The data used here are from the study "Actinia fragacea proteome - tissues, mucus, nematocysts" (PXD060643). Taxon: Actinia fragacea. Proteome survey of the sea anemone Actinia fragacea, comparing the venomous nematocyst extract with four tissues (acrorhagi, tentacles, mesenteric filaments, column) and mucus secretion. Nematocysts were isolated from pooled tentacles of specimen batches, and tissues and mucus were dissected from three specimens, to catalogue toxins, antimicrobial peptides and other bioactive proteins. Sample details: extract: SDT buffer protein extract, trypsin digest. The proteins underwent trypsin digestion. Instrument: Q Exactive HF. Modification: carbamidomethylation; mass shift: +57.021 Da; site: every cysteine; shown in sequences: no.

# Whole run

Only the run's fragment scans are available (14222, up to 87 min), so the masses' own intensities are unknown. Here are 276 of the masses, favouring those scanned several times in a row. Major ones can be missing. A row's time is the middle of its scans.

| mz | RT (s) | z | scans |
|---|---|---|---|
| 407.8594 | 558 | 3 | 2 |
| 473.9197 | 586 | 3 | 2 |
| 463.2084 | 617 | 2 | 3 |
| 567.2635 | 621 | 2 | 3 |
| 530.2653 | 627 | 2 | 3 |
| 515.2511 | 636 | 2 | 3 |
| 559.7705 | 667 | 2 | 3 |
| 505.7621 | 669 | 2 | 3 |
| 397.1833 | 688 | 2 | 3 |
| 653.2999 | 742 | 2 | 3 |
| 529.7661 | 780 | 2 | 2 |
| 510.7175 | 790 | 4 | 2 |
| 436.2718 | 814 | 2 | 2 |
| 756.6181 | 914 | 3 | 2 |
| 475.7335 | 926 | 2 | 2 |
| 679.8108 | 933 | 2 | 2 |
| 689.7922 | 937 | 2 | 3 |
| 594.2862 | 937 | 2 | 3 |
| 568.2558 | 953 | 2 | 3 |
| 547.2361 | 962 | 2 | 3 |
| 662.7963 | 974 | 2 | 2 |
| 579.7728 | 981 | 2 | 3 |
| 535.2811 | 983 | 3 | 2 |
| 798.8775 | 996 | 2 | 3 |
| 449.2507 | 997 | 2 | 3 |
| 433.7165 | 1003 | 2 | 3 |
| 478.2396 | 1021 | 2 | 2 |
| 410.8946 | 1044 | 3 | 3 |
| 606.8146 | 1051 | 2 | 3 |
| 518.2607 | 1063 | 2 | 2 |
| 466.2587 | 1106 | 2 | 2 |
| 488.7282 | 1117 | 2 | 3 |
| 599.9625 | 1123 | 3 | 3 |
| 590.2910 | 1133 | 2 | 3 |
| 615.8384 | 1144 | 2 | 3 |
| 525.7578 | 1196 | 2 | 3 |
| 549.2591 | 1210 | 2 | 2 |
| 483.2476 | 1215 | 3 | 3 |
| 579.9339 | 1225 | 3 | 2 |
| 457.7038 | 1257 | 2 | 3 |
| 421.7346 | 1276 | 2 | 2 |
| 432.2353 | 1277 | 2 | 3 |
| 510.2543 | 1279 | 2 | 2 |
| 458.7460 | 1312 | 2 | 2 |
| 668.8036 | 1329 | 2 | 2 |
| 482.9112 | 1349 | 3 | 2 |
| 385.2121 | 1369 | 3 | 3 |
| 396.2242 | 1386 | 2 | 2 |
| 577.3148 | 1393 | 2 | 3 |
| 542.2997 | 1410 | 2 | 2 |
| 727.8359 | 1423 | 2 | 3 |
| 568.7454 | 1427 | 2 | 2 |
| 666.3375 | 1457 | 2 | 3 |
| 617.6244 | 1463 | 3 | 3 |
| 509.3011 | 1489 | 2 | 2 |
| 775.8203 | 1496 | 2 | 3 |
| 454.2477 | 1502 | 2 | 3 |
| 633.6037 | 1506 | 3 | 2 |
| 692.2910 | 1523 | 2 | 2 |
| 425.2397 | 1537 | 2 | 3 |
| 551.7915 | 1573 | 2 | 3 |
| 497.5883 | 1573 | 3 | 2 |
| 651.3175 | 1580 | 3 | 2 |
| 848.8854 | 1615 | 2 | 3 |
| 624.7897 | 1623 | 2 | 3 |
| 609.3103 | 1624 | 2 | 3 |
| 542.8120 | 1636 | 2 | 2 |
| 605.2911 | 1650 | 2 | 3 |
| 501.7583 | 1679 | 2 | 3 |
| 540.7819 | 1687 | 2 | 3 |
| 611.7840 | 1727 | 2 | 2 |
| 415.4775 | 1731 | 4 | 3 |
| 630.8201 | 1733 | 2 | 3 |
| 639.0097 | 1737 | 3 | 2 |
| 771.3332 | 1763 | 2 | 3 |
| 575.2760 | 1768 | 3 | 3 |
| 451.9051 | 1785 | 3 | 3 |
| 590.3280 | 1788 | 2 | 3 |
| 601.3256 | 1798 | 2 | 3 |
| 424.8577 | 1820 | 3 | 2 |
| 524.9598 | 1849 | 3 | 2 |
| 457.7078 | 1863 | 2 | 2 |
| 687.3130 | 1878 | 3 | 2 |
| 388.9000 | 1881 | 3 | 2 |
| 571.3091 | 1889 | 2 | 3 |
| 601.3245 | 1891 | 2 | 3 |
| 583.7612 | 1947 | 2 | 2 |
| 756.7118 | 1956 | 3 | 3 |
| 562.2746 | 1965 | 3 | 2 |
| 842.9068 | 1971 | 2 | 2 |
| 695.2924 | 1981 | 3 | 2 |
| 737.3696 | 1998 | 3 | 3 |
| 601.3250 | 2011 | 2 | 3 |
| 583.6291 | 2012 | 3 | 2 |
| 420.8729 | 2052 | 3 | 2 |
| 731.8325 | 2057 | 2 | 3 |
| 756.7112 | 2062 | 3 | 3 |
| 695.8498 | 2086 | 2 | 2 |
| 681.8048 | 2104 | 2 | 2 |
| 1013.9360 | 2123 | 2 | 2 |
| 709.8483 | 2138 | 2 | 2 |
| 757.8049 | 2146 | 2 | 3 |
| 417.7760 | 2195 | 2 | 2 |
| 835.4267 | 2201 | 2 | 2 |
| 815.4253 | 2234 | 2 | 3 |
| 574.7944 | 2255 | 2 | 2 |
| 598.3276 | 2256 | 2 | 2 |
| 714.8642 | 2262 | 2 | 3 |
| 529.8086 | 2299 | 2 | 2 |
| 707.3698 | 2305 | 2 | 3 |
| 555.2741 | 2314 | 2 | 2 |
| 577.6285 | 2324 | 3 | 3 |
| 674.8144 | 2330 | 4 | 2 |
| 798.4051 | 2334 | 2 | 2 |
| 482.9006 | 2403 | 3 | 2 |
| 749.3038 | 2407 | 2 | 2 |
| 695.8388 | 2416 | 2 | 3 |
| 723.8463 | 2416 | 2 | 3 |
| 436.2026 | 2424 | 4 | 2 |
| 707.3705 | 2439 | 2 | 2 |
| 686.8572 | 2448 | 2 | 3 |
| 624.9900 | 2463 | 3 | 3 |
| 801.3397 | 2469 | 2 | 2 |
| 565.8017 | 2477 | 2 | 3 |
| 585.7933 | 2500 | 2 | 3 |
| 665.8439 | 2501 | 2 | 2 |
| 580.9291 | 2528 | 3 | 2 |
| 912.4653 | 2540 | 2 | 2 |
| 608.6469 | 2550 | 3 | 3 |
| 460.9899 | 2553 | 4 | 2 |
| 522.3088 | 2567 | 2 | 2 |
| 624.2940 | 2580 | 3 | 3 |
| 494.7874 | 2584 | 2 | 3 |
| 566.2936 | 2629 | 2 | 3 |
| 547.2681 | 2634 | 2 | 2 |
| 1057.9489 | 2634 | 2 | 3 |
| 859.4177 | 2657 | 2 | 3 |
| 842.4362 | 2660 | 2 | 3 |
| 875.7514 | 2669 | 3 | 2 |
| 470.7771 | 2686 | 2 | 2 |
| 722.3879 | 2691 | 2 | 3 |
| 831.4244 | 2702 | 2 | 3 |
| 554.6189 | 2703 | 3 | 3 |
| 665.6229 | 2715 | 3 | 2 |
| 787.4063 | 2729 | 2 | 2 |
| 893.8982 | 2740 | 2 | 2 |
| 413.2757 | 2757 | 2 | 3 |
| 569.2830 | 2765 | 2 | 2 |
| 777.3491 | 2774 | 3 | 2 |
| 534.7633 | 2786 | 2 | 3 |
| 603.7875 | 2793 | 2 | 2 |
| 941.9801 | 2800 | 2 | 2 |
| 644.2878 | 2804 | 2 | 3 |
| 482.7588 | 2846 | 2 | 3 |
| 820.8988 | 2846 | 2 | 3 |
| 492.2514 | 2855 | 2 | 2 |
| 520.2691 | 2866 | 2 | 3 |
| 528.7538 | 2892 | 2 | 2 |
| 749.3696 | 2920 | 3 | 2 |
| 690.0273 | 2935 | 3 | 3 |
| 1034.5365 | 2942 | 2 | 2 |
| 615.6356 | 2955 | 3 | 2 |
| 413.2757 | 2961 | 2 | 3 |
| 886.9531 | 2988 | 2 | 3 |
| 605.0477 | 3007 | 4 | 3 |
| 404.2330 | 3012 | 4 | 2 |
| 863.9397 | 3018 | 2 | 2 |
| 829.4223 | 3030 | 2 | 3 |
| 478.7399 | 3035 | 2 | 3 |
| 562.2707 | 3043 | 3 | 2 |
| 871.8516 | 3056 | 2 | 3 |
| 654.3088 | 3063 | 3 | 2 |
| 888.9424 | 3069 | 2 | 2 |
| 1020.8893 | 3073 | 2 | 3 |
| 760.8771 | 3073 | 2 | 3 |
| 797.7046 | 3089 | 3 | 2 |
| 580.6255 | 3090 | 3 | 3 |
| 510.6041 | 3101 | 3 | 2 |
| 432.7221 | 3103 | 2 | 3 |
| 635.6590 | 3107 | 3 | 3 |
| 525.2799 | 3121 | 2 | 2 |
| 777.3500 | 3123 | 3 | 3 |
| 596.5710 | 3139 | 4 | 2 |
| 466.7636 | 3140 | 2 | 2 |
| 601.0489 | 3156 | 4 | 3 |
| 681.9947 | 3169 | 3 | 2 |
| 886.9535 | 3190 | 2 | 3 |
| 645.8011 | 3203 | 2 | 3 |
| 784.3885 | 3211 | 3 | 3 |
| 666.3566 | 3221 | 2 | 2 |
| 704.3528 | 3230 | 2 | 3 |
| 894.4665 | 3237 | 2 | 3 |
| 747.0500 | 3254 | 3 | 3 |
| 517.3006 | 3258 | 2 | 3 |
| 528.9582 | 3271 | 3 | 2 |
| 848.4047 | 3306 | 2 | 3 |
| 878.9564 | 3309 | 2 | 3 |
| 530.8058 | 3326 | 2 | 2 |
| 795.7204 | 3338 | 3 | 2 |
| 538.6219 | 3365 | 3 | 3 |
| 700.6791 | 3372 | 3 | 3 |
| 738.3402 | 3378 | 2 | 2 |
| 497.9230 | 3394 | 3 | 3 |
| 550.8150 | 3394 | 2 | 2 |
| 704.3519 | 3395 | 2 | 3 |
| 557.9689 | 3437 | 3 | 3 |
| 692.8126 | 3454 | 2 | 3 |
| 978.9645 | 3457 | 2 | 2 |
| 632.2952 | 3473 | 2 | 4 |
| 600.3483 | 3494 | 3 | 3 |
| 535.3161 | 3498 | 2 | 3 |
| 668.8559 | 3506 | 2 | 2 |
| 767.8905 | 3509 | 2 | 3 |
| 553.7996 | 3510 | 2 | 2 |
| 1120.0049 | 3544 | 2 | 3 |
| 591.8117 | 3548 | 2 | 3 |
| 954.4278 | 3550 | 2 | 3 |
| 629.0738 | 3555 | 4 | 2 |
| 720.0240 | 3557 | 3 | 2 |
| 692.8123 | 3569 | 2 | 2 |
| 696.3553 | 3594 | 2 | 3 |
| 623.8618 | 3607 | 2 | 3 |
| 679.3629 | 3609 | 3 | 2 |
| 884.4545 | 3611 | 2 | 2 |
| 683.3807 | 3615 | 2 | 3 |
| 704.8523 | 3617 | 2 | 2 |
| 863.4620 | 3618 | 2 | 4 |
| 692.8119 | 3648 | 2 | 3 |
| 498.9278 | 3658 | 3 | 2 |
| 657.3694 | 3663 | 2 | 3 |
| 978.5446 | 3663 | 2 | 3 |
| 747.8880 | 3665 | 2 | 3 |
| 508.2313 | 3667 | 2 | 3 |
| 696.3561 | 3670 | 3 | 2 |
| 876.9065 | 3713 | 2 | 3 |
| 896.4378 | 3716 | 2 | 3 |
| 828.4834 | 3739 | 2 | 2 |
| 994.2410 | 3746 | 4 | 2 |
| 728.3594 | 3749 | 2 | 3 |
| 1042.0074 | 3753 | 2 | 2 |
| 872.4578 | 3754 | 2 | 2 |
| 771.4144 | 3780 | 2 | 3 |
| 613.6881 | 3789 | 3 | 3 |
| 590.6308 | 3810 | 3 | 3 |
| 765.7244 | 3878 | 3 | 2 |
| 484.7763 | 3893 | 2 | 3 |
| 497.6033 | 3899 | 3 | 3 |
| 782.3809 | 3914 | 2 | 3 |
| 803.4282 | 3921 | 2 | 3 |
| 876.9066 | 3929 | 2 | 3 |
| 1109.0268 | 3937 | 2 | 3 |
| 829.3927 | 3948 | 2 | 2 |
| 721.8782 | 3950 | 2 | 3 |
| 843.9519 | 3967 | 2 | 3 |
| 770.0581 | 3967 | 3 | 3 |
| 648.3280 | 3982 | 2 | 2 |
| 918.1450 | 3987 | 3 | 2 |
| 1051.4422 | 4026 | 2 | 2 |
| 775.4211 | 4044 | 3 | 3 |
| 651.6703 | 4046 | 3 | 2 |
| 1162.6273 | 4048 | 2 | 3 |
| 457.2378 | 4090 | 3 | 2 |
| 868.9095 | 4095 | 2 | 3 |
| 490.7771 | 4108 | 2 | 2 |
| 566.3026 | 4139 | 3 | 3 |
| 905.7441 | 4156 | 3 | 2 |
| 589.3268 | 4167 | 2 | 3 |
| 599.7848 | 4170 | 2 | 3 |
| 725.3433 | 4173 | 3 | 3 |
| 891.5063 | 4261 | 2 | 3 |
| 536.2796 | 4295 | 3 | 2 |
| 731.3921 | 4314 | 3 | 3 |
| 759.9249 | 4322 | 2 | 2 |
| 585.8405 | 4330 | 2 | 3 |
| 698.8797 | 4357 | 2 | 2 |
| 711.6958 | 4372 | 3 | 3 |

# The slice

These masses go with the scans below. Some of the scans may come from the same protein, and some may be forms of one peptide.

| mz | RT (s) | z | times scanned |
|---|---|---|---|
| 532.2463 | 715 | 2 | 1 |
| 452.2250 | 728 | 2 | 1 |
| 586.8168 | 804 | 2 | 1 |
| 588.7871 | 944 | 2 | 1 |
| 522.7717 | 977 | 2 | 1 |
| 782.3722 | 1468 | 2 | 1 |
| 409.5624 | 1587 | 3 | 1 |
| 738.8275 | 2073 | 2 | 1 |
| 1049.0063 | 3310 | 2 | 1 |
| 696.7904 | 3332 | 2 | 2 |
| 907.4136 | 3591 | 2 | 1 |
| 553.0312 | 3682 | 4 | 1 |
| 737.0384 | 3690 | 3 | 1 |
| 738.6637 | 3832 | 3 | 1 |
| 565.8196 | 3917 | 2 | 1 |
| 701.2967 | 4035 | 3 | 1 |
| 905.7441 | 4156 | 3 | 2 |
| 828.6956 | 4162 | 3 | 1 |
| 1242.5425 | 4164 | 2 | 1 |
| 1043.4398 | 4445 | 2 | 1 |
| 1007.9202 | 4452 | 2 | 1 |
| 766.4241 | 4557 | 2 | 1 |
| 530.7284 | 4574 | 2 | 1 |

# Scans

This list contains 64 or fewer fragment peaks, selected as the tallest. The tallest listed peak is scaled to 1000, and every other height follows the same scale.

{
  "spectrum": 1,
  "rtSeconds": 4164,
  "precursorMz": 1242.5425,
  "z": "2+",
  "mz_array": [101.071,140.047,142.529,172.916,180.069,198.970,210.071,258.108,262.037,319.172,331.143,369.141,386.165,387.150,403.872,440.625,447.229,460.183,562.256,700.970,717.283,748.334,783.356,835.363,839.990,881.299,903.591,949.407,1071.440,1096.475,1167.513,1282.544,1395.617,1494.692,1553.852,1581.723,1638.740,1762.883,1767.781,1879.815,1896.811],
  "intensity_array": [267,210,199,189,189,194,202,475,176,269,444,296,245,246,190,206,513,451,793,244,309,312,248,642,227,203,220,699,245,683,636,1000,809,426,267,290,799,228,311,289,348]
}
ID: MAQEQEEGSVLDAFNSWDQSGR
Posterior probability: 99%
From: Calmodulin-like protein 12 (LOC116305655, A0A6P8IVY0, Actinia tenebrosa)
Fragment ions:
* 101.071 = Imm-Q
* 258.108 = int(QE)
* 319.172 = y_3
* 331.143 = b_3
* 369.141 = int(EQE-H2O)
* 386.165 = int(QEQ)
* 387.150 = int(EQE)
* 447.229 = y_4
* 460.183 = b_4
* 562.256 = y_5
* 717.283 = b_6
* 748.334 = y_6
* 835.363 = y_7
* 949.407 = y_8
* 1071.440 = b_10-H2O
* 1096.475 = y_9
* 1167.513 = y_10
* 1282.544 = y_11
* 1395.617 = y_12
* 1494.692 = y_13
* 1581.723 = y_14
* 1638.740 = y_15
* 1767.781 = y_16
* 1879.815 = y_17-NH3
* 1896.811 = y_17

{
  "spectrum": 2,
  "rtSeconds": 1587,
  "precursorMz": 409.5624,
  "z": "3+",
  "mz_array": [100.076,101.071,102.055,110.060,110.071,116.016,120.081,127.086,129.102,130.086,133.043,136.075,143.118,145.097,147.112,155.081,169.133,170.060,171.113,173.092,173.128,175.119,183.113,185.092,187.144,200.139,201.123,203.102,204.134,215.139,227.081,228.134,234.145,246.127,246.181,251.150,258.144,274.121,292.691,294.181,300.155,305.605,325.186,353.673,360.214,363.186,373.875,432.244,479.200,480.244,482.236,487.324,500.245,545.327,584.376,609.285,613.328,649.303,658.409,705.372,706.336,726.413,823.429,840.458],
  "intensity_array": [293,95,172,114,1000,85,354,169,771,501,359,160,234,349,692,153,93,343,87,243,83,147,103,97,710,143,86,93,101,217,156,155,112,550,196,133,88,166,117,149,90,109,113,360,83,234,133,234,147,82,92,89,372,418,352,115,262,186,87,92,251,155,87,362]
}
ID: ATTLNLLHSEK
Posterior probability: 99%
From: Eukaryotic translation initiation factor 3 subunit J (LOC116301515, A0A6P8IIF1, Actinia tenebrosa)
Fragment ions:
* 102.055 = Imm-E
* 110.071 = Imm-H
* 129.102 = y_1-H2O
* 130.086 = y_1-NH3
* 145.097 = a_2
* 147.112 = y_1
* 155.081 = b_2-H2O
* 173.092 = b_2
* 258.144 = y_2-H2O
* 363.186 = y_3
* 482.236 = y_4-H2O
* 500.245 = y_4
* 613.328 = y_5
* 726.413 = y_6
* 823.429 = y_7-NH3
* 840.458 = y_7

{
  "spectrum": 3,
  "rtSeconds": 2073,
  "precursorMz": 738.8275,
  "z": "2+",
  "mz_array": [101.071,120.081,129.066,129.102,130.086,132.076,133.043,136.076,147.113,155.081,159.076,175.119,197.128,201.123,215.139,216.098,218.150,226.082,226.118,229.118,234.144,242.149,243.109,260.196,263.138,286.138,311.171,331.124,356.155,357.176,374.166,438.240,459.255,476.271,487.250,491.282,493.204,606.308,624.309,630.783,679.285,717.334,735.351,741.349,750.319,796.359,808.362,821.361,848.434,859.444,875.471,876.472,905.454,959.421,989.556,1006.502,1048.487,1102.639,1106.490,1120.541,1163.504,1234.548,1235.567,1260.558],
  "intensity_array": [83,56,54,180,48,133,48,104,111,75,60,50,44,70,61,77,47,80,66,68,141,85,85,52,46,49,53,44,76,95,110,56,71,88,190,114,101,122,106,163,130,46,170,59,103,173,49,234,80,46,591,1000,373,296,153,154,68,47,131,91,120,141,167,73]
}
ID: NQGENIAAWCDAK
Posterior probability: 99%
From: Uncharacterized protein LOC116300112 (LOC116300112, A0A6P8IEU1, Actinia tenebrosa)
Fragment ions:
* 101.071 = Imm-Q
* 129.102 = y_1-H2O
* 130.086 = y_1-NH3
* 133.043 = Imm-C(cam)
* 147.113 = y_1
* 201.123 = y_2-NH3
* 218.150 = y_2
* 226.082 = b_2-NH3
* 243.109 = b_2
* 493.204 = y_4
* 679.285 = y_5
* 750.319 = y_6
* 821.361 = y_7
* 1048.487 = y_9
* 1234.548 = y_11

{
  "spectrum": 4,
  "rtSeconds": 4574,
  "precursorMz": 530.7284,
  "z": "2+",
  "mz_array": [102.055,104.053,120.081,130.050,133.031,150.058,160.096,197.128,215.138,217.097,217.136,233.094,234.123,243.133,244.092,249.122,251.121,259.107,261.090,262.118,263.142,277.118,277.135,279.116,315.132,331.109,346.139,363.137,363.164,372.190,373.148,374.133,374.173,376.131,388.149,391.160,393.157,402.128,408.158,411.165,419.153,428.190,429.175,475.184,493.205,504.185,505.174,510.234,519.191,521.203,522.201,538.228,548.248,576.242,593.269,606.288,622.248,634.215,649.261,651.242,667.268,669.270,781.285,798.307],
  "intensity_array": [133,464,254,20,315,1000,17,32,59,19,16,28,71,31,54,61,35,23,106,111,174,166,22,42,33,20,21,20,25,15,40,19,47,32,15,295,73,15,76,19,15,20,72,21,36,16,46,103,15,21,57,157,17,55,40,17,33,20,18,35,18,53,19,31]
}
ID: FENFMELM
Posterior probability: 99%
From: Calmodulin-like protein 12 (LOC116305655, A0A6P8IVY0, Actinia tenebrosa)
Fragment ions:
* 102.055 = Imm-E
* 104.053 = Imm-M
* 120.081 = Imm-F
* 150.058 = y_1
* 215.138 = int(EL-CO)
* 233.094 = int(ME-CO)
* 234.123 = int(NF-CO)
* 243.133 = int(EL)
* 244.092 = int(EN)
* 249.122 = a_2
* 251.121 = int(FM-CO)
* 259.107 = b_2-H2O
* 261.090 = int(ME)
* 262.118 = int(NF)
* 263.142 = y_2
* 277.118 = b_2
* 279.116 = int(FM)
* 363.164 = a_3
* 373.148 = b_3-H2O
* 374.133 = b_3-NH3
* 374.173 = y_3-H2O
* 391.160 = b_3
* 393.157 = int(NFM)
* 408.158 = int(FME)
* 510.234 = a_4
* 521.203 = b_4-NH3
* 522.201 = int(ENFM)
* 538.228 = b_4
* 669.270 = b_5
* 781.285 = b_6-NH3
* 798.307 = b_6

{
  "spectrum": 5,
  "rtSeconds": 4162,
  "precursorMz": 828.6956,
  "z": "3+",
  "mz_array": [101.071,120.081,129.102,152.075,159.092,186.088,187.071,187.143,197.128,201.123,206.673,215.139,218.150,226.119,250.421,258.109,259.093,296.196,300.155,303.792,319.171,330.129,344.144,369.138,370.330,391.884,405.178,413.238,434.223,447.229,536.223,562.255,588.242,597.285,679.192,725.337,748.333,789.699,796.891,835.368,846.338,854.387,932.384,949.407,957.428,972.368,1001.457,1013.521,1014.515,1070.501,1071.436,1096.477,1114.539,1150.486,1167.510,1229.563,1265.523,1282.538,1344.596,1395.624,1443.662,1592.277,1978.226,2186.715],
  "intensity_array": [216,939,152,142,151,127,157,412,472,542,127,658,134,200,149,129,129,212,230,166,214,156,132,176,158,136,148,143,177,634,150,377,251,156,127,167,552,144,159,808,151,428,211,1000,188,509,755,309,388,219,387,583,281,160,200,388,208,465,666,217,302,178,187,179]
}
Same neutral mass as scan 1, in a different charge state and at about the same time. Shared peaks include that scan's y_5, y_6, y_7, y_8, y_9, y_10, y_11 and y_12.
ID: MAQEQEEGSVLDAFNSWDQSGR
Posterior probability: 99%
From: Calmodulin-like protein 12 (LOC116305655, A0A6P8IVY0, Actinia tenebrosa)
Fragment ions:
* 101.071 = Imm-Q
* 120.081 = Imm-F
* 159.092 = Imm-W
* 187.071 = int(EG)
* 258.109 = int(QE)
* 259.093 = int(EE)
* 300.155 = int(LDA)
* 319.171 = y_3
* 447.229 = y_4
* 562.255 = y_5
* 588.242 = b_5
* 748.333 = y_6
* 835.368 = y_7
* 932.384 = y_8-NH3
* 949.407 = y_8
* 972.368 = b_9-H2O
* 1071.436 = b_10-H2O
* 1096.477 = y_9
* 1150.486 = y_10-NH3
* 1167.510 = y_10
* 1265.523 = y_11-NH3
* 1282.538 = y_11
* 1395.624 = y_12

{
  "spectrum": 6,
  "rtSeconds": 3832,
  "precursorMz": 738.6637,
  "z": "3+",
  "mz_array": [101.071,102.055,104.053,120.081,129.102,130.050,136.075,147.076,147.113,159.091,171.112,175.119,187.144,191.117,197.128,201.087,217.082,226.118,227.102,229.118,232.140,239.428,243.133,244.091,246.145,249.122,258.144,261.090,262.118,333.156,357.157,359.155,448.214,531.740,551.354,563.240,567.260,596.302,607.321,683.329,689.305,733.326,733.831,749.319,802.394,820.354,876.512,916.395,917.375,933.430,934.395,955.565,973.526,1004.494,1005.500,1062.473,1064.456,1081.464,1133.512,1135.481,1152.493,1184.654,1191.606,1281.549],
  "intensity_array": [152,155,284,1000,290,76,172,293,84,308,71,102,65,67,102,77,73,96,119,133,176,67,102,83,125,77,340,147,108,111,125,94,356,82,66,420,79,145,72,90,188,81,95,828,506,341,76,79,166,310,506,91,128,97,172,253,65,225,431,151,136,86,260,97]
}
ID: KAGSESEIMEAFNAWDSEGR
Posterior probability: 99%
From: Calmodulin-like protein 12 (LOC116305655, A0A6P8IVY0, Actinia tenebrosa)
Fragment ions:
* 102.055 = Imm-E
* 104.053 = Imm-M
* 120.081 = b_3-H2O++
* 159.091 = Imm-W
* 175.119 = y_1
* 201.087 = int(EA)
* 217.082 = int(SE)
* 232.140 = y_2
* 243.133 = int(EI)
* 261.090 = int(ME)
* 262.118 = int(FN)
* 333.156 = int(AFN)
* 448.214 = y_4
* 531.740 = b_10++
* 563.240 = y_5
* 567.260 = b_11++
* 689.305 = b_7
* 733.326 = b_14++
* 733.831 = b_14++ 13C
* 749.319 = y_6
* 802.394 = b_8
* 820.354 = y_7
* 916.395 = b_9-NH3
* 917.375 = y_8-NH3
* 933.430 = b_9
* 934.395 = y_8
* 1062.473 = b_10
* 1081.464 = y_9
* 1133.512 = b_11
* 1135.481 = y_10-NH3
* 1152.493 = y_10
* 1281.549 = y_11

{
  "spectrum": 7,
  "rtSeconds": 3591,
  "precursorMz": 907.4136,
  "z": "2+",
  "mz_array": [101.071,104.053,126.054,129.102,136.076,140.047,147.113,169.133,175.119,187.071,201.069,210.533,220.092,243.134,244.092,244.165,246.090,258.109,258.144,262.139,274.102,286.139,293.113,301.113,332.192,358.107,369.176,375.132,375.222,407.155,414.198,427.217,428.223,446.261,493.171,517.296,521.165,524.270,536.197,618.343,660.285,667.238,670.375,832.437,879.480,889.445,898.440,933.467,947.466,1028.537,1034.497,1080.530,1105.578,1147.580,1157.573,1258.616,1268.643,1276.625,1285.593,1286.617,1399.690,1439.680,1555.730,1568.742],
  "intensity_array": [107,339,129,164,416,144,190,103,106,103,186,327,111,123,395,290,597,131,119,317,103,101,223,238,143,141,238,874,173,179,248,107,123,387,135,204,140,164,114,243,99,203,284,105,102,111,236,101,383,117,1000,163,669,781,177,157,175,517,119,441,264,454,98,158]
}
ID: MNEYELSDDVTAAIDK
Posterior probability: 99%
From: Tetraspanin (LOC116297274, A0A6P8I1E5, Actinia tenebrosa)
Fragment ions:
* 104.053 = Imm-M
* 129.102 = y_1-H2O
* 136.076 = Imm-Y
* 147.113 = y_1
* 243.134 = int(EL)
* 244.092 = int(NE)
* 246.090 = b_2
* 262.139 = y_2
* 293.113 = int(EY)
* 358.107 = b_3-NH3
* 375.132 = b_3
* 375.222 = y_3
* 407.155 = int(NEY)
* 446.261 = y_4
* 517.296 = y_5
* 521.165 = b_4-NH3
* 536.197 = int(NEYE)
* 618.343 = y_6
* 667.238 = b_5
* 832.437 = y_8
* 947.466 = y_9
* 1034.497 = y_10
* 1147.580 = y_11
* 1258.616 = y_12-H2O
* 1276.625 = y_12
* 1439.680 = y_13
* 1568.742 = y_14

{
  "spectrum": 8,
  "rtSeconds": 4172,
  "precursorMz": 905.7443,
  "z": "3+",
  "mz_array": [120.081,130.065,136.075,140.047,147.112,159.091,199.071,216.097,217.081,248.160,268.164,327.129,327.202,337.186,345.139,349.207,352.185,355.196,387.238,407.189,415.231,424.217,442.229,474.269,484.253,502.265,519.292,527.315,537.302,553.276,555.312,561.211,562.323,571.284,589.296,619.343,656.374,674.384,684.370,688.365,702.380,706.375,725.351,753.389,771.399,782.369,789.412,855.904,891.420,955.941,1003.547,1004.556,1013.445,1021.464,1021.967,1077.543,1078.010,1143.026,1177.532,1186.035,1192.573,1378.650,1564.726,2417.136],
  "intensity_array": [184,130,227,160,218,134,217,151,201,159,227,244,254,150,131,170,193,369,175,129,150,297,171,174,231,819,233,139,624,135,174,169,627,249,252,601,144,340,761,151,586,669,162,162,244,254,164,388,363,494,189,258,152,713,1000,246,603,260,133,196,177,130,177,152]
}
ID: AGSESEIMEAFNAWDSEGRGEITTK
Posterior probability: 99%
From: Calmodulin-like protein 12 (LOC116305655, A0A6P8IVY0, Actinia tenebrosa)
Fragment ions:
* 120.081 = Imm-F
* 147.112 = y_1
* 159.091 = Imm-W
* 216.097 = b_3
* 248.160 = y_2
* 327.129 = b_4-H2O
* 345.139 = b_4
* 349.207 = y_3
* 561.211 = b_6
* 725.351 = y_13++
* 782.369 = y_14++
* 855.904 = y_15++
* 891.420 = y_16++
* 955.941 = y_17++
* 1021.464 = y_18++
* 1021.967 = y_18++ 13C
* 1077.543 = y_10
* 1078.010 = y_19++
* 1177.532 = y_21-NH3++
* 1186.035 = y_21++
* 1192.573 = y_11
* 1378.650 = y_12

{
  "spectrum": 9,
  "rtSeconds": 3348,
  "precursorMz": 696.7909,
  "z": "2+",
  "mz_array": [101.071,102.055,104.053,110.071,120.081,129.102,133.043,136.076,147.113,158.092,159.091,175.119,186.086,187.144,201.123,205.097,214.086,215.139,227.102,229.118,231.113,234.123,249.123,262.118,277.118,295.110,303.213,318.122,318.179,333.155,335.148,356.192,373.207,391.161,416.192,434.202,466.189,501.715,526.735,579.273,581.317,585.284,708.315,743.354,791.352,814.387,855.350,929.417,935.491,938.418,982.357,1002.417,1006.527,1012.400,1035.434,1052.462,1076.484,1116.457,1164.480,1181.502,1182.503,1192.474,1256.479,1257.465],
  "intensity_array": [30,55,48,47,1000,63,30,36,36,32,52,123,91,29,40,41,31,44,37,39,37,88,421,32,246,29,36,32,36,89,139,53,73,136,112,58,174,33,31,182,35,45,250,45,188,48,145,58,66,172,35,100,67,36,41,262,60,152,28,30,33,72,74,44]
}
ID: FENFM[+15.9949]ELMCR
Posterior probability: 99%
From: Calmodulin-like protein 12 (LOC116305655, A0A6P8IVY0, Actinia tenebrosa)
Fragment ions:
* 102.055 = Imm-E
* 104.053 = Imm-M
* 120.081 = Imm-F
* 133.043 = Imm-C(cam)
* 158.092 = y_1-NH3
* 175.119 = y_1
* 234.123 = int(NF-CO)
* 249.123 = a_2
* 262.118 = int(NF)
* 277.118 = b_2
* 295.110 = int(FM[+15.9949])
* 318.122 = y_2-NH3
* 335.148 = y_2
* 391.161 = b_3
* 466.189 = y_3
* 501.715 = y_7++
* 579.273 = y_4
* 708.315 = y_5
* 791.352 = y_6-CH4SO
* 855.350 = y_6
* 938.418 = y_7-CH4SO
* 1002.417 = y_7
* 1052.462 = y_8-CH4SO
* 1116.457 = y_8
* 1181.502 = y_9-CH4SO
* 1182.503 = y_9-CH4SO 13C

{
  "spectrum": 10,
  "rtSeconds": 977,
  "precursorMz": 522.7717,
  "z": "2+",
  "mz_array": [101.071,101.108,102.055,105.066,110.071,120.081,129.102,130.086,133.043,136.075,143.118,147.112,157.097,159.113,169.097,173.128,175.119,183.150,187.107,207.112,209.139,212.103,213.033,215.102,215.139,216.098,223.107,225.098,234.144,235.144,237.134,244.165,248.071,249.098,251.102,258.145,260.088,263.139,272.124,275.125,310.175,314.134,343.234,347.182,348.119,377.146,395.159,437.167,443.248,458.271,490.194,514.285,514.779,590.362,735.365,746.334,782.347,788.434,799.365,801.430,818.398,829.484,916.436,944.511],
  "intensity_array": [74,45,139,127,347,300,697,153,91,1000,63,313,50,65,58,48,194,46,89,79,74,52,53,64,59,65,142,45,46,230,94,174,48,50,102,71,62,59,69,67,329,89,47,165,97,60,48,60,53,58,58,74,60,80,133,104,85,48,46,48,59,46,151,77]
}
ID: KLGYTGDYK
Posterior probability: 95%
From: Long-chain-fatty-acid--CoA ligase (LOC116286487, A0A6P8H8X0, Actinia tenebrosa)
Fragment ions:
* 101.108 = a_1
* 129.102 = y_1-H2O
* 130.086 = y_1-NH3
* 136.075 = Imm-Y
* 147.112 = y_1
* 310.175 = y_2
* 437.167 = int(YTGD)
* 735.365 = b_7
* 746.334 = y_6
* 916.436 = y_8

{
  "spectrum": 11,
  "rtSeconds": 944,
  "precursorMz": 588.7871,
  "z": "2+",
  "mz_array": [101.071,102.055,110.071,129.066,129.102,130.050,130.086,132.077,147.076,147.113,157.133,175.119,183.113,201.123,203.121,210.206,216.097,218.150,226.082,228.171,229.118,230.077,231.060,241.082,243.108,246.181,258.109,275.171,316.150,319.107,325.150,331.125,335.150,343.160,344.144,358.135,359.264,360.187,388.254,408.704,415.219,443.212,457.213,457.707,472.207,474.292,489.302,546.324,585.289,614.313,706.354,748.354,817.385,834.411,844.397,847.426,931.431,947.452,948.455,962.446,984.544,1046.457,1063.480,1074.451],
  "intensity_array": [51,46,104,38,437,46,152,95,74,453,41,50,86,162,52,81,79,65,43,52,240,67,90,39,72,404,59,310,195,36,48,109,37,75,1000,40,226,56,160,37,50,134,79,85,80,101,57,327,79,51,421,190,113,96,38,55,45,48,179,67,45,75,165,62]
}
ID: LDNQCGTLGAK
Posterior probability: 99%
From: Tropomodulin-1-like (LOC116299878, A0A6P8IEN3, Actinia tenebrosa)
Fragment ions:
* 101.071 = Imm-Q
* 129.102 = y_1-H2O
* 130.086 = y_1-NH3
* 147.113 = y_1
* 201.123 = a_2
* 218.150 = y_2
* 229.118 = b_2
* 275.171 = y_3
* 319.107 = int(CGT)
* 325.150 = b_3-H2O
* 343.160 = b_3
* 358.135 = int(DNQ)
* 388.254 = y_4
* 408.704 = y_8-H2O++
* 489.302 = y_5
* 546.324 = y_6
* 706.354 = y_7
* 817.385 = y_8-NH3
* 834.411 = y_8
* 931.431 = y_9-NH3
* 948.455 = y_9
* 1046.457 = y_10-NH3
* 1063.480 = y_10
Another precursor seems to contribute: TNDVYLHCR [z=2] - y_1 175.119, b_2 216.097, b_3 331.125, y_2 335.150, y_3 472.207, y_4 585.289, y_5 748.354, y_6 847.426, y_7 962.446

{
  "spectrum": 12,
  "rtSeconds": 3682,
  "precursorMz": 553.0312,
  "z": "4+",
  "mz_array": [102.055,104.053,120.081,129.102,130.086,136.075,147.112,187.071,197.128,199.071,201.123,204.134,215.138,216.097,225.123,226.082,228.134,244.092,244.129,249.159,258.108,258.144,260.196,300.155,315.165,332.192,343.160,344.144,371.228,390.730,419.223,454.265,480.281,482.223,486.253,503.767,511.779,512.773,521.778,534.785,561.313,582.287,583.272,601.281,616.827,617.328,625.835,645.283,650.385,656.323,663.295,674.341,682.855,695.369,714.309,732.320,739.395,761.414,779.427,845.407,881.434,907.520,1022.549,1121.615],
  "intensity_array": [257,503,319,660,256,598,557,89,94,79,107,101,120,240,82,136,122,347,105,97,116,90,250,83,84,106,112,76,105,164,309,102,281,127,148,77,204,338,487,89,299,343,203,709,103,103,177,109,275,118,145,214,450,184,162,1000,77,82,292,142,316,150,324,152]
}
ID: KELDDMINEVDKEGLGYIK
Posterior probability: 99%
From: Calmodulin-like protein 12 (LOC116305655, A0A6P8IVY0, Actinia tenebrosa)
Fragment ions:
* 102.055 = Imm-E
* 104.053 = Imm-M
* 129.102 = y_1-H2O
* 130.086 = y_1-NH3
* 136.075 = Imm-Y
* 147.112 = y_1
* 187.071 = int(EG)
* 216.097 = int(NE-CO)
* 226.082 = int(NE-H2O)
* 228.134 = int(IN)
* 244.092 = int(NE)
* 244.129 = int(DK)
* 258.144 = b_2
* 260.196 = y_2
* 300.155 = int(EGL)
* 315.165 = int(KEG)
* 343.160 = int(NEV)
* 344.144 = int(LDD)
* 371.228 = b_3
* 454.265 = y_8++
* 480.281 = y_4
* 486.253 = b_4
* 511.779 = y_9++
* 561.313 = y_10++
* 583.272 = b_5-H2O
* 601.281 = b_5
* 616.827 = y_11-H2O++
* 617.328 = y_11-H2O++ 13C
* 625.835 = y_11++
* 650.385 = y_6
* 674.341 = y_12-NH3++
* 682.855 = y_12++
* 714.309 = b_6-H2O
* 732.320 = b_6
* 739.395 = y_13++
* 761.414 = y_7-H2O
* 779.427 = y_7
* 845.407 = b_7
* 907.520 = y_8
* 1022.549 = y_9
* 1121.615 = y_10

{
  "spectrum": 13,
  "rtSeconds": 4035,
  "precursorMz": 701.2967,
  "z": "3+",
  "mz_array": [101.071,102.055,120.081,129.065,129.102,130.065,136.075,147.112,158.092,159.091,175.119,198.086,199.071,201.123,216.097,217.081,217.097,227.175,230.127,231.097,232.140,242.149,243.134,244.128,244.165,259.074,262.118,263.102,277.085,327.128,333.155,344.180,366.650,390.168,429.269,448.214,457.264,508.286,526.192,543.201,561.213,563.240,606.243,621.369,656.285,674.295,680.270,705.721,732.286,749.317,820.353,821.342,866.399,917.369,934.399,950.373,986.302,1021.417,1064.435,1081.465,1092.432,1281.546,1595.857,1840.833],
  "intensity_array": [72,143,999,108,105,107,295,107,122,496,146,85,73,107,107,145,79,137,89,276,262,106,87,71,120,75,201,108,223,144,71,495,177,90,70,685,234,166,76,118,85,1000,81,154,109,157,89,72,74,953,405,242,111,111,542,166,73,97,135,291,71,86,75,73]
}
Against scan 6, this peptide measures about 112.10 Da lighter. Shared peaks include scan 6's y_2, y_4, y_5, y_6, y_7, y_8, y_9 and y_11. Moved by the same mass: scan 6's b_10 to 950.373 (b_9 here), b_11 to 1021.417 (b_10 here).
ID: AGSESEIM[+15.9949]EAFNAWDSEGR
Posterior probability: 99%
From: Calmodulin-like protein 12 (LOC116305655, A0A6P8IVY0, Actinia tenebrosa)
Fragment ions:
* 101.071 = a_2
* 102.055 = Imm-E
* 120.081 = Imm-F
* 129.065 = b_2
* 158.092 = y_1-NH3
* 159.091 = Imm-W
* 175.119 = y_1
* 198.086 = b_3-H2O
* 199.071 = int(SE-H2O)
* 216.097 = b_3
* 217.081 = int(SE)
* 232.140 = y_2
* 243.134 = int(EI)
* 259.074 = int(M[+15.9949]E-H2O)
* 262.118 = int(FN)
* 277.085 = int(M[+15.9949]E)
* 327.128 = b_4-H2O
* 333.155 = int(AFN)
* 366.650 = y_6-NH3++
* 390.168 = int(EIM[+15.9949])
* 448.214 = y_4
* 543.201 = b_6-H2O
* 561.213 = b_6
* 563.240 = y_5
* 656.285 = b_7-H2O
* 674.295 = b_7
* 732.286 = y_6-NH3
* 749.317 = y_6
* 820.353 = y_7
* 917.369 = y_8-NH3
* 934.399 = y_8
* 950.373 = b_9
* 1021.417 = b_10
* 1064.435 = y_9-NH3
* 1081.465 = y_9
* 1281.546 = y_11

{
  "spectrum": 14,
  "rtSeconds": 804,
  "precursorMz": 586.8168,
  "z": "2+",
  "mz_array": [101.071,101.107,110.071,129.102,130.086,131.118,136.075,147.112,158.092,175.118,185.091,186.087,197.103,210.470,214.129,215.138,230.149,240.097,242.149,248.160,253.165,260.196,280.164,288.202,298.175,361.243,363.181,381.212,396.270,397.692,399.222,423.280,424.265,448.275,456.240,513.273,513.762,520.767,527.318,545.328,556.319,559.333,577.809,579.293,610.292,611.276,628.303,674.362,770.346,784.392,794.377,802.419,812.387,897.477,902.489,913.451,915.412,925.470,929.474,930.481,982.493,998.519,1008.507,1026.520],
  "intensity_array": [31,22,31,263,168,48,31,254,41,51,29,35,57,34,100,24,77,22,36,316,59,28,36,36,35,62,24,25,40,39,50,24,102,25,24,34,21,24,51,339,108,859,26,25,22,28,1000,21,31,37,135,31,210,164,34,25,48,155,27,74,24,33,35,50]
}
ID: LRENDPSLTK
Posterior probability: 99%
From: Tropomodulin-1-like (LOC116299878, A0A6P8IEN3, Actinia tenebrosa)
Fragment ions:
* 101.107 = Imm-K
* 129.102 = y_1-H2O
* 130.086 = y_1-NH3
* 147.112 = y_1
* 185.091 = int(PS)
* 215.138 = int(LT)
* 230.149 = y_2-H2O
* 248.160 = y_2
* 253.165 = b_2-NH3
* 280.164 = int(PSL-H2O)
* 298.175 = int(PSL)
* 361.243 = y_3
* 363.181 = b_6++
* 397.692 = b_7-H2O++
* 399.222 = int(PSLT)
* 448.275 = y_4
* 513.273 = b_4
* 513.762 = b_9++
* 527.318 = y_5-H2O
* 545.328 = y_5
* 577.809 = parent-H2O++
* 610.292 = b_5-H2O
* 611.276 = b_5-NH3
* 628.303 = b_5
* 784.392 = a_7
* 794.377 = b_7-H2O
* 812.387 = b_7
* 897.477 = a_8
* 925.470 = b_8
* 998.519 = a_9
* 1008.507 = b_9-H2O
* 1026.520 = b_9

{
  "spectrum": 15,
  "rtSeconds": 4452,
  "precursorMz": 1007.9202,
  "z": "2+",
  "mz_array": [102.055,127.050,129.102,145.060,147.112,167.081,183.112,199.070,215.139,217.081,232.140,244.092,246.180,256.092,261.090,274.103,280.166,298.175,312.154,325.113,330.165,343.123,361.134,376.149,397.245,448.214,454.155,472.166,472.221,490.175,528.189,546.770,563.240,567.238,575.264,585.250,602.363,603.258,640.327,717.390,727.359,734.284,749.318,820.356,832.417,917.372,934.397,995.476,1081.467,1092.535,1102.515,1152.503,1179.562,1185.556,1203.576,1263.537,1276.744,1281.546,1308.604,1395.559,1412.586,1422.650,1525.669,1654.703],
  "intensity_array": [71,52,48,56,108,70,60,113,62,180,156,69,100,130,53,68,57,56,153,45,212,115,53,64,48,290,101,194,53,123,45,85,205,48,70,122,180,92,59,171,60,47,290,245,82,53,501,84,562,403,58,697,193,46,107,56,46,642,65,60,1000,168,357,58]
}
Relative to scan 6, the neutral mass is about 199.14 Da lighter. Shared peaks include scan 6's y_2, y_4, y_5, y_6, y_7, y_10 and y_11. Shifted by that mass: that scan's b_8 to 603.258 (b_6 here).
ID: GSESEIMEAFNAWDSEGR
Posterior probability: 90%
From: Calmodulin-like protein 12 (LOC116305655, A0A6P8IVY0, Actinia tenebrosa)
Fragment ions:
* 102.055 = Imm-E
* 127.050 = b_2-H2O
* 145.060 = b_2
* 199.070 = int(SE-H2O)
* 217.081 = int(SE)
* 232.140 = y_2
* 256.092 = b_3-H2O
* 261.090 = int(ME)
* 274.103 = b_3
* 312.154 = int(SEI-H2O)
* 330.165 = int(SEI)
* 343.123 = b_4-H2O
* 361.134 = b_4
* 448.214 = y_4
* 472.166 = b_5-H2O
* 490.175 = b_5
* 563.240 = y_5
* 575.264 = a_6
* 585.250 = b_6-H2O
* 603.258 = b_6
* 749.318 = y_6
* 820.356 = y_7
* 917.372 = y_8-NH3
* 1152.503 = y_10
* 1263.537 = y_11-H2O
* 1281.546 = y_11
* 1395.559 = y_12-NH3
* 1412.586 = y_12
* 1525.669 = y_13
* 1654.703 = y_14

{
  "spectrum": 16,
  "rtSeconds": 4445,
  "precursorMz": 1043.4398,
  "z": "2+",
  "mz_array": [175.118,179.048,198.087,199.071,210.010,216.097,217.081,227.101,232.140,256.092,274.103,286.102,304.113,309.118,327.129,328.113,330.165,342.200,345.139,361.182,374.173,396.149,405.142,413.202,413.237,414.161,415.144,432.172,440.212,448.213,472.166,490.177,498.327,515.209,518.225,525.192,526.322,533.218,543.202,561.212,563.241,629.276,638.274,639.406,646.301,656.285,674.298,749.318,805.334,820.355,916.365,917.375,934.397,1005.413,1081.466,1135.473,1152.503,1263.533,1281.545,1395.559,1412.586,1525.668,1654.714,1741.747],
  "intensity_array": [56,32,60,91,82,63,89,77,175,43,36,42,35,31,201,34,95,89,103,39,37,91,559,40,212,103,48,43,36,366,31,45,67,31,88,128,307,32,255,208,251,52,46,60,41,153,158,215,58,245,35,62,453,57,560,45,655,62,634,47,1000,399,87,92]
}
Against scan 13, the neutral mass is about 16.00 Da lighter. Shared peaks include scan 13's y_1, y_2, y_4, y_5, y_6, y_7, y_9 and y_11. Shifted by that mass: scan 13's b_10 to 1005.413.
ID: AGSESEIMEAFNAWDSEGR
Posterior probability: 99%
From: Calmodulin-like protein 12 (LOC116305655, A0A6P8IVY0, Actinia tenebrosa)
Fragment ions:
* 175.118 = y_1
* 198.087 = b_3-H2O
* 199.071 = int(SE-H2O)
* 216.097 = b_3
* 217.081 = int(SE)
* 232.140 = y_2
* 256.092 = int(GSE-H2O)
* 274.103 = int(GSE)
* 286.102 = int(SES-H2O)
* 304.113 = int(SES)
* 327.129 = b_4-H2O
* 330.165 = int(SEI)
* 345.139 = b_4
* 361.182 = y_3
* 374.173 = int(EIM)
* 414.161 = b_5-H2O
* 432.172 = b_5
* 448.213 = y_4
* 533.218 = a_6
* 543.202 = b_6-H2O
* 561.212 = b_6
* 563.241 = y_5
* 646.301 = a_7
* 656.285 = b_7-H2O
* 674.298 = b_7
* 749.318 = y_6
* 805.334 = b_8
* 820.355 = y_7
* 916.365 = b_9-H2O
* 917.375 = y_8-NH3
* 1005.413 = b_10
* 1081.466 = y_9
* 1135.473 = y_10-NH3
* 1263.533 = y_11-H2O
* 1281.545 = y_11
* 1395.559 = y_12-NH3
* 1412.586 = y_12
* 1525.668 = y_13
* 1654.714 = y_14
* 1741.747 = y_15

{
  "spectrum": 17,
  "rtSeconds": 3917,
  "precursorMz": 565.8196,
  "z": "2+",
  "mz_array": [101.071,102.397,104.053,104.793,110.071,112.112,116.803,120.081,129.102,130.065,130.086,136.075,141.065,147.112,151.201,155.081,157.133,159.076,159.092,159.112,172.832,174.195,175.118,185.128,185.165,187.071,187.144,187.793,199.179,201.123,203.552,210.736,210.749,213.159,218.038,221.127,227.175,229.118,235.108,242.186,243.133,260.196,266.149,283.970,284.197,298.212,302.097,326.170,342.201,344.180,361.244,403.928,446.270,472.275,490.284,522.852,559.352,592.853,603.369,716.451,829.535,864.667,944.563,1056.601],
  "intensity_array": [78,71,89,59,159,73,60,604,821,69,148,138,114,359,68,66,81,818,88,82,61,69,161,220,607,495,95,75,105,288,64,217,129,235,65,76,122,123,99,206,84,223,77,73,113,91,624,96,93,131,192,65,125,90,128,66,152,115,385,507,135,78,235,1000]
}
ID: DADLLLETLK
Posterior probability: 99%
From: NADH dehydrogenase [ubiquinone] flavoprotein 2, mitochondrial-like (LOC116296620, A0A6P8HZ06, Actinia tenebrosa)
Fragment ions:
* 129.102 = y_1-H2O
* 130.086 = y_1-NH3
* 147.112 = y_1
* 159.076 = a_2
* 187.071 = b_2
* 242.186 = y_2-H2O
* 260.196 = y_2
* 302.097 = b_3
* 326.170 = int(LET-H2O)
* 342.201 = int(DLL)
* 344.180 = int(LET)
* 361.244 = y_3
* 472.275 = y_4-H2O
* 490.284 = y_4
* 603.369 = y_5
* 716.451 = y_6
* 829.535 = y_7
* 944.563 = y_8

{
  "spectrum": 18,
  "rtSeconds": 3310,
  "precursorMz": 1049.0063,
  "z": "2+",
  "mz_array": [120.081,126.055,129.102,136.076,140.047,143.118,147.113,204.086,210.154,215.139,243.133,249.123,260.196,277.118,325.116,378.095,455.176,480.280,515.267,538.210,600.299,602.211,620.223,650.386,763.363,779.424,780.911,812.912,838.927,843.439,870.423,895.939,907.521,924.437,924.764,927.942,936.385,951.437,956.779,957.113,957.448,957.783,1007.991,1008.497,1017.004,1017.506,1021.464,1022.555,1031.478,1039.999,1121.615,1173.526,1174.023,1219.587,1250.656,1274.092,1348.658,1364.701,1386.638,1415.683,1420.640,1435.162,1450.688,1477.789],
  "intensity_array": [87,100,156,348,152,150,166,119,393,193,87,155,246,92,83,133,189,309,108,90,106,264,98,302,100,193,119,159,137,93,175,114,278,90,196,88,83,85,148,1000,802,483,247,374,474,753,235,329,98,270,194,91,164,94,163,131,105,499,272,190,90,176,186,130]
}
Relative to scan 12, this peptide measures about 112.10 Da lighter. Shared peaks include that scan's y_1, y_2, y_4, y_6, y_7, y_8, y_9 and y_10. Shifted by that mass: that scan's b_6 to 620.223 (b_5 here).
ID: ELDDM[+15.9949]INEVDKEGLGYIK
Posterior probability: 99%
From: Calmodulin-like protein 12 (LOC116305655, A0A6P8IVY0, Actinia tenebrosa)
Fragment ions:
* 129.102 = y_1-H2O
* 136.076 = Imm-Y
* 147.113 = y_1
* 215.139 = a_2
* 243.133 = b_2
* 260.196 = y_2
* 378.095 = int(DDM[+15.9949])
* 455.176 = b_4-H2O
* 480.280 = y_4
* 602.211 = b_5-H2O
* 620.223 = b_5
* 650.386 = y_6
* 779.424 = y_7
* 780.911 = y_14-CH4SO++
* 812.912 = y_14++
* 870.423 = y_15++
* 895.939 = y_16-CH4SO++
* 907.521 = y_8
* 927.942 = y_16++
* 1017.004 = parent-CH4SO++
* 1017.506 = parent-CH4SO++ 13C
* 1022.555 = y_9
* 1039.999 = parent-H2O++
* 1121.615 = y_10
* 1250.656 = y_11
* 1364.701 = y_12
* 1477.789 = y_13

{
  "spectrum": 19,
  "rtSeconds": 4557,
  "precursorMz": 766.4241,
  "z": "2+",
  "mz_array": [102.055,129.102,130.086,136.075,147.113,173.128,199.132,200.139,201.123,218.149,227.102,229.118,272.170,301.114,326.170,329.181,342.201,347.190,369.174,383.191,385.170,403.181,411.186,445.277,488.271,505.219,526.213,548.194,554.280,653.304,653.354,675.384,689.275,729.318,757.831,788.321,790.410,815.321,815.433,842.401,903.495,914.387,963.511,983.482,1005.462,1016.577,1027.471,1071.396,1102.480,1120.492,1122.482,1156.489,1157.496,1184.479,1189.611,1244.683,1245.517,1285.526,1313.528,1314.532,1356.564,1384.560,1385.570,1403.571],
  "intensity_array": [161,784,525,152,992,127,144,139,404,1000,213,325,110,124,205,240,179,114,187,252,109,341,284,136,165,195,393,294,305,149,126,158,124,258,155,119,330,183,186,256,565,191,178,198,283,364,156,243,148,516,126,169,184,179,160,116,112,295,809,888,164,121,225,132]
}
ID: LSSDLLLDMVNAIK
Posterior probability: 98%
From: Tropomodulin-1-like (LOC116299878, A0A6P8IEN3, Actinia tenebrosa)
Fragment ions:
* 129.102 = y_1-H2O
* 130.086 = y_1-NH3
* 147.113 = y_1
* 173.128 = a_2
* 201.123 = b_2
* 342.201 = int(DLL)
* 385.170 = b_4-H2O
* 403.181 = b_4
* 445.277 = y_4
* 675.384 = y_6
* 790.410 = y_7
* 903.495 = y_8
* 1016.577 = y_9
* 1244.683 = y_11

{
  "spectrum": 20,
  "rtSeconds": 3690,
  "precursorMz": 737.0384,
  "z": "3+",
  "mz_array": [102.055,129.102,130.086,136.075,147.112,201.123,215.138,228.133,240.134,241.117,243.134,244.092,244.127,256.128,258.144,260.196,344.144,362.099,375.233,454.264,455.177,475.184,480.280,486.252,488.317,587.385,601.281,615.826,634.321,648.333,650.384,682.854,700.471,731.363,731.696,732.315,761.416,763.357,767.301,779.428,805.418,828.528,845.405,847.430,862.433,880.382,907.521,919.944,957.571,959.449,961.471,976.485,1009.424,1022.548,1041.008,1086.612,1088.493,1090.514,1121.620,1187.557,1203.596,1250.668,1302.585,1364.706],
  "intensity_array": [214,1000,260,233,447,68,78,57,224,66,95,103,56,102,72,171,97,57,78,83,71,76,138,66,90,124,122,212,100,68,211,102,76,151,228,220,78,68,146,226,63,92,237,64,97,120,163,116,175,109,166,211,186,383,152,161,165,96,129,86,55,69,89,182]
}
The same neutral mass as scan 12, in a different charge state and at about the same time. The peaks in common include that scan's y_4, y_6, y_7, y_8, y_8++, y_9, y_10 and y_12++.
ID: KELDDMINEVDKEGLGYIK
Posterior probability: 99%
From: Calmodulin-like protein 12 (LOC116305655, A0A6P8IVY0, Actinia tenebrosa)
Fragment ions:
* 102.055 = Imm-E
* 129.102 = y_1-H2O
* 130.086 = y_1-NH3
* 136.075 = Imm-Y
* 147.112 = y_1
* 215.138 = int(EL-CO)
* 228.133 = int(IN)
* 240.134 = b_2-H2O
* 241.117 = b_2-NH3
* 243.134 = int(EL)
* 244.092 = int(NE)
* 244.127 = int(DK)
* 258.144 = b_2
* 260.196 = y_2
* 344.144 = int(LDD)
* 362.099 = int(DDM)
* 454.264 = y_8++
* 475.184 = int(LDDM)
* 480.280 = y_4
* 486.252 = b_4
* 601.281 = b_5
* 650.384 = y_6
* 682.854 = y_12++
* 731.363 = parent-NH3+++
* 731.696 = parent-NH3+++ 13C
* 732.315 = b_6
* 761.416 = y_7-H2O
* 779.428 = y_7
* 845.405 = b_7
* 862.433 = y_15++
* 907.521 = y_8
* 919.944 = y_16++
* 959.449 = b_8
* 976.485 = y_17++
* 1022.548 = y_9
* 1041.008 = y_18++
* 1088.493 = b_9
* 1121.620 = y_10
* 1187.557 = b_10
* 1250.668 = y_11
* 1302.585 = b_11
* 1364.706 = y_12
Another precursor seems to contribute: KFESDCIELENNVENLMK [z=3] - y_5 634.321, b_6 767.301, y_7 847.430, b_7 880.382, y_8 961.471, b_8 1009.424, y_9 1090.514, y_10 1203.596

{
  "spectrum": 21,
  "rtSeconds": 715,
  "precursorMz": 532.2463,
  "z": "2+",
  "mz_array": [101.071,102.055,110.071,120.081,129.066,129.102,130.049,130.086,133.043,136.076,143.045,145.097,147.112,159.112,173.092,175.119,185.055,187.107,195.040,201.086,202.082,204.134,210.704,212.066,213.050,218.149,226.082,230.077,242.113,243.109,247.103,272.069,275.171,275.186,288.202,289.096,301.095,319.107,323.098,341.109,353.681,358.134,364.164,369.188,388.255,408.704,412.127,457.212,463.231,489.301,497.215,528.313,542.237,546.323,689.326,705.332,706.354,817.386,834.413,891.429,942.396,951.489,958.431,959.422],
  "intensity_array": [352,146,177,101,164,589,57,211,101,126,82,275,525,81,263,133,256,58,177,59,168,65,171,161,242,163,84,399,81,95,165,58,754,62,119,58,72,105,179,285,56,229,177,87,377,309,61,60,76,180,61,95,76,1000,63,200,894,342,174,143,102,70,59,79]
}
Relative to scan 11, this peptide measures about 113.08 Da lighter. Shared peaks include scan 11's y_1, y_2, y_3, y_4, y_5, y_6, y_7 and y_8. Shifted by that mass: that scan's b_3 to 230.077 (b_2 here).
ID: DNQCGTLGAK
Posterior probability: 99%
From: Tropomodulin-1-like (LOC116299878, A0A6P8IEN3, Actinia tenebrosa)
Fragment ions:
* 101.071 = Imm-Q
* 129.066 = int(GA)
* 129.102 = y_1-H2O
* 130.086 = y_1-NH3
* 133.043 = Imm-C(cam)
* 147.112 = y_1
* 202.082 = a_2
* 212.066 = b_2-H2O
* 213.050 = b_2-NH3
* 218.149 = y_2
* 230.077 = b_2
* 243.109 = int(NQ)
* 275.171 = y_3
* 289.096 = int(QC)
* 301.095 = int(CGT-H2O)
* 319.107 = int(CGT)
* 341.109 = b_3-NH3
* 353.681 = y_7++
* 358.134 = b_3
* 388.255 = y_4
* 408.704 = y_8-H2O++
* 489.301 = y_5
* 528.313 = y_6-H2O
* 546.323 = y_6
* 689.326 = y_7-NH3
* 706.354 = y_7
* 817.386 = y_8-NH3
* 834.413 = y_8

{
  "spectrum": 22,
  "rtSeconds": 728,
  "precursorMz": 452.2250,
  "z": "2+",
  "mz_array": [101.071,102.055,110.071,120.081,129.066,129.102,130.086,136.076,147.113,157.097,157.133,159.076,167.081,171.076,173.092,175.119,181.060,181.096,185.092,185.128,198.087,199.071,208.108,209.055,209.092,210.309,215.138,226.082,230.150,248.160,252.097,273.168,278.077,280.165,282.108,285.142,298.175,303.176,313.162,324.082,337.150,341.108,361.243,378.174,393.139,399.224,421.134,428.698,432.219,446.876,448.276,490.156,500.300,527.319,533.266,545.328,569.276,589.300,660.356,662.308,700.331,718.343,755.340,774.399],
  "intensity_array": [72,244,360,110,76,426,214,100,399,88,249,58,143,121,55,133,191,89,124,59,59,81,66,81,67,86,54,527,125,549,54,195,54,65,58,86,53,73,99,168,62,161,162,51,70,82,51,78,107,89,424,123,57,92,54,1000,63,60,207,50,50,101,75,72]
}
Compared with scan 14, the neutral mass is about 269.18 Da lighter. Shared peaks include scan 14's y_1, y_2, y_3, y_4 and y_5.
ID: ENDPSLTK
Posterior probability: 99%
From: Tropomodulin-1-like (LOC116299878, A0A6P8IEN3, Actinia tenebrosa)
Fragment ions:
* 102.055 = a_1
* 129.102 = y_1-H2O
* 130.086 = y_1-NH3
* 147.113 = y_1
* 157.097 = int(PS-CO)
* 167.081 = int(PS-H2O)
* 185.092 = int(PS)
* 215.138 = int(LT)
* 226.082 = b_2-H2O
* 230.150 = y_2-H2O
* 248.160 = y_2
* 273.168 = y_5++
* 280.165 = int(PSL-H2O)
* 298.175 = int(PSL)
* 341.108 = b_3-H2O
* 361.243 = y_3
* 399.224 = int(PSLT)
* 448.276 = y_4
* 527.319 = y_5-H2O
* 545.328 = y_5
* 660.356 = y_6
* 774.399 = y_7

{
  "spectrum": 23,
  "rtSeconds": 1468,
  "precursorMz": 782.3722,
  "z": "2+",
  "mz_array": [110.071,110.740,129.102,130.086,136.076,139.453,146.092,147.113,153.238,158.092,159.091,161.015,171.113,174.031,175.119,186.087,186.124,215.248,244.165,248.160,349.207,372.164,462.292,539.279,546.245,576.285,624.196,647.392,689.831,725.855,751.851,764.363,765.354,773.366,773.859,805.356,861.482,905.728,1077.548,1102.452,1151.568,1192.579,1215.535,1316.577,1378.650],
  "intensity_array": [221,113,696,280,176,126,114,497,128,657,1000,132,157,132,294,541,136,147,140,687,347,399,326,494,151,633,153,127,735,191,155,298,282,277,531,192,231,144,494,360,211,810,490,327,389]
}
Compared with scan 8, this peptide measures about 1151.48 Da lighter. Recurring here: scan 8's y_1, y_2, y_3, y_10, y_11 and y_12.
ID: NAWDSEGRGEITTK
Posterior probability: 99%
From: Calmodulin-like protein 12 (LOC116305655, A0A6P8IVY0, Actinia tenebrosa)
Fragment ions:
* 129.102 = y_1-H2O
* 130.086 = y_1-NH3
* 147.113 = y_1
* 158.092 = a_2
* 159.091 = Imm-W
* 186.087 = b_2
* 248.160 = y_2
* 349.207 = y_3
* 372.164 = b_3
* 462.292 = y_4
* 539.279 = y_10++
* 689.831 = y_12++
* 773.366 = parent-H2O++
* 773.859 = parent-NH3++
* 861.482 = y_8
* 1077.548 = y_10
* 1102.452 = b_10
* 1192.579 = y_11
* 1215.535 = b_11
* 1316.577 = b_12
* 1378.650 = y_12

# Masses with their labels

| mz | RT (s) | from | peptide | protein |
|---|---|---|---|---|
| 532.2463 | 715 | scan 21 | DNQCGTLGAK | Tropomodulin-1-like (A0A6P8IEN3) |
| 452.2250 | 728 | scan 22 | ENDPSLTK | Tropomodulin-1-like (A0A6P8IEN3) |
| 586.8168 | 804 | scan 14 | LRENDPSLTK | Tropomodulin-1-like (A0A6P8IEN3) |
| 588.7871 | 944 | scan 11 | LDNQCGTLGAK | Tropomodulin-1-like (A0A6P8IEN3) |
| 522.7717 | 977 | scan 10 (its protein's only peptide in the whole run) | KLGYTGDYK | Long-chain-fatty-acid--CoA ligase (A0A6P8H8X0) (rests on one peptide) |
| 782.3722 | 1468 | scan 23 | NAWDSEGRGEITTK | Calmodulin-like protein 12 (A0A6P8IVY0) |
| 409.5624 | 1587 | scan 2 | ATTLNLLHSEK | Eukaryotic translation initiation factor 3 subunit J (A0A6P8IIF1) |
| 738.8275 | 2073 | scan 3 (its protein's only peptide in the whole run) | NQGENIAAWCDAK | Uncharacterized protein LOC116300112 (A0A6P8IEU1) (rests on one peptide) |
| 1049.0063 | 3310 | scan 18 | ELDDM[+15.9949]INEVDKEGLGYIK | Calmodulin-like protein 12 (A0A6P8IVY0) |
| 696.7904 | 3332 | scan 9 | FENFM[+15.9949]ELMCR | Calmodulin-like protein 12 (A0A6P8IVY0) |
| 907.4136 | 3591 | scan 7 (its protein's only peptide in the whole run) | MNEYELSDDVTAAIDK | Tetraspanin (A0A6P8I1E5) (rests on one peptide) |
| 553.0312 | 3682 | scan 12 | KELDDMINEVDKEGLGYIK | Calmodulin-like protein 12 (A0A6P8IVY0) |
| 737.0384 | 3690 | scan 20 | KELDDMINEVDKEGLGYIK | Calmodulin-like protein 12 (A0A6P8IVY0) |
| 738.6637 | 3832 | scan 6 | KAGSESEIMEAFNAWDSEGR | Calmodulin-like protein 12 (A0A6P8IVY0) |
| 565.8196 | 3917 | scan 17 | DADLLLETLK | NADH dehydrogenase [ubiquinone] flavoprotein 2, mitochondrial-like (A0A6P8HZ06) |
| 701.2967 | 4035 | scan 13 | AGSESEIM[+15.9949]EAFNAWDSEGR | Calmodulin-like protein 12 (A0A6P8IVY0) |
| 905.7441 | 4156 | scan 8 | AGSESEIMEAFNAWDSEGRGEITTK | Calmodulin-like protein 12 (A0A6P8IVY0) |
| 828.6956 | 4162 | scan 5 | MAQEQEEGSVLDAFNSWDQSGR | Calmodulin-like protein 12 (A0A6P8IVY0) |
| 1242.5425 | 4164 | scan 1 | MAQEQEEGSVLDAFNSWDQSGR | Calmodulin-like protein 12 (A0A6P8IVY0) |
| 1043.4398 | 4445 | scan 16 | AGSESEIMEAFNAWDSEGR | Calmodulin-like protein 12 (A0A6P8IVY0) |
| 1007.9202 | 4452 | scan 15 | GSESEIMEAFNAWDSEGR | Calmodulin-like protein 12 (A0A6P8IVY0) |
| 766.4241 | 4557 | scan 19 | LSSDLLLDMVNAIK | Tropomodulin-1-like (A0A6P8IEN3) |
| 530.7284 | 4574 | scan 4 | FENFMELM | Calmodulin-like protein 12 (A0A6P8IVY0) |

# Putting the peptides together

- Scans 1, 4, 5, 6, 8, 9, 12, 13, 15, 16, 18, 20 and 23: 10 peptides of Calmodulin-like protein 12 (LOC116305655, A0A6P8IVY0, Actinia tenebrosa). These scans cover residues 79-100, 228-256 and 259-284 of its 327 residues.
- Scans 11, 14, 19, 21 and 22: 5 peptides of Tropomodulin-1-like (LOC116299878, A0A6P8IEN3, Actinia tenebrosa). These scans cover residues 197-206, 271-284 and 294-304 of its 389 residues.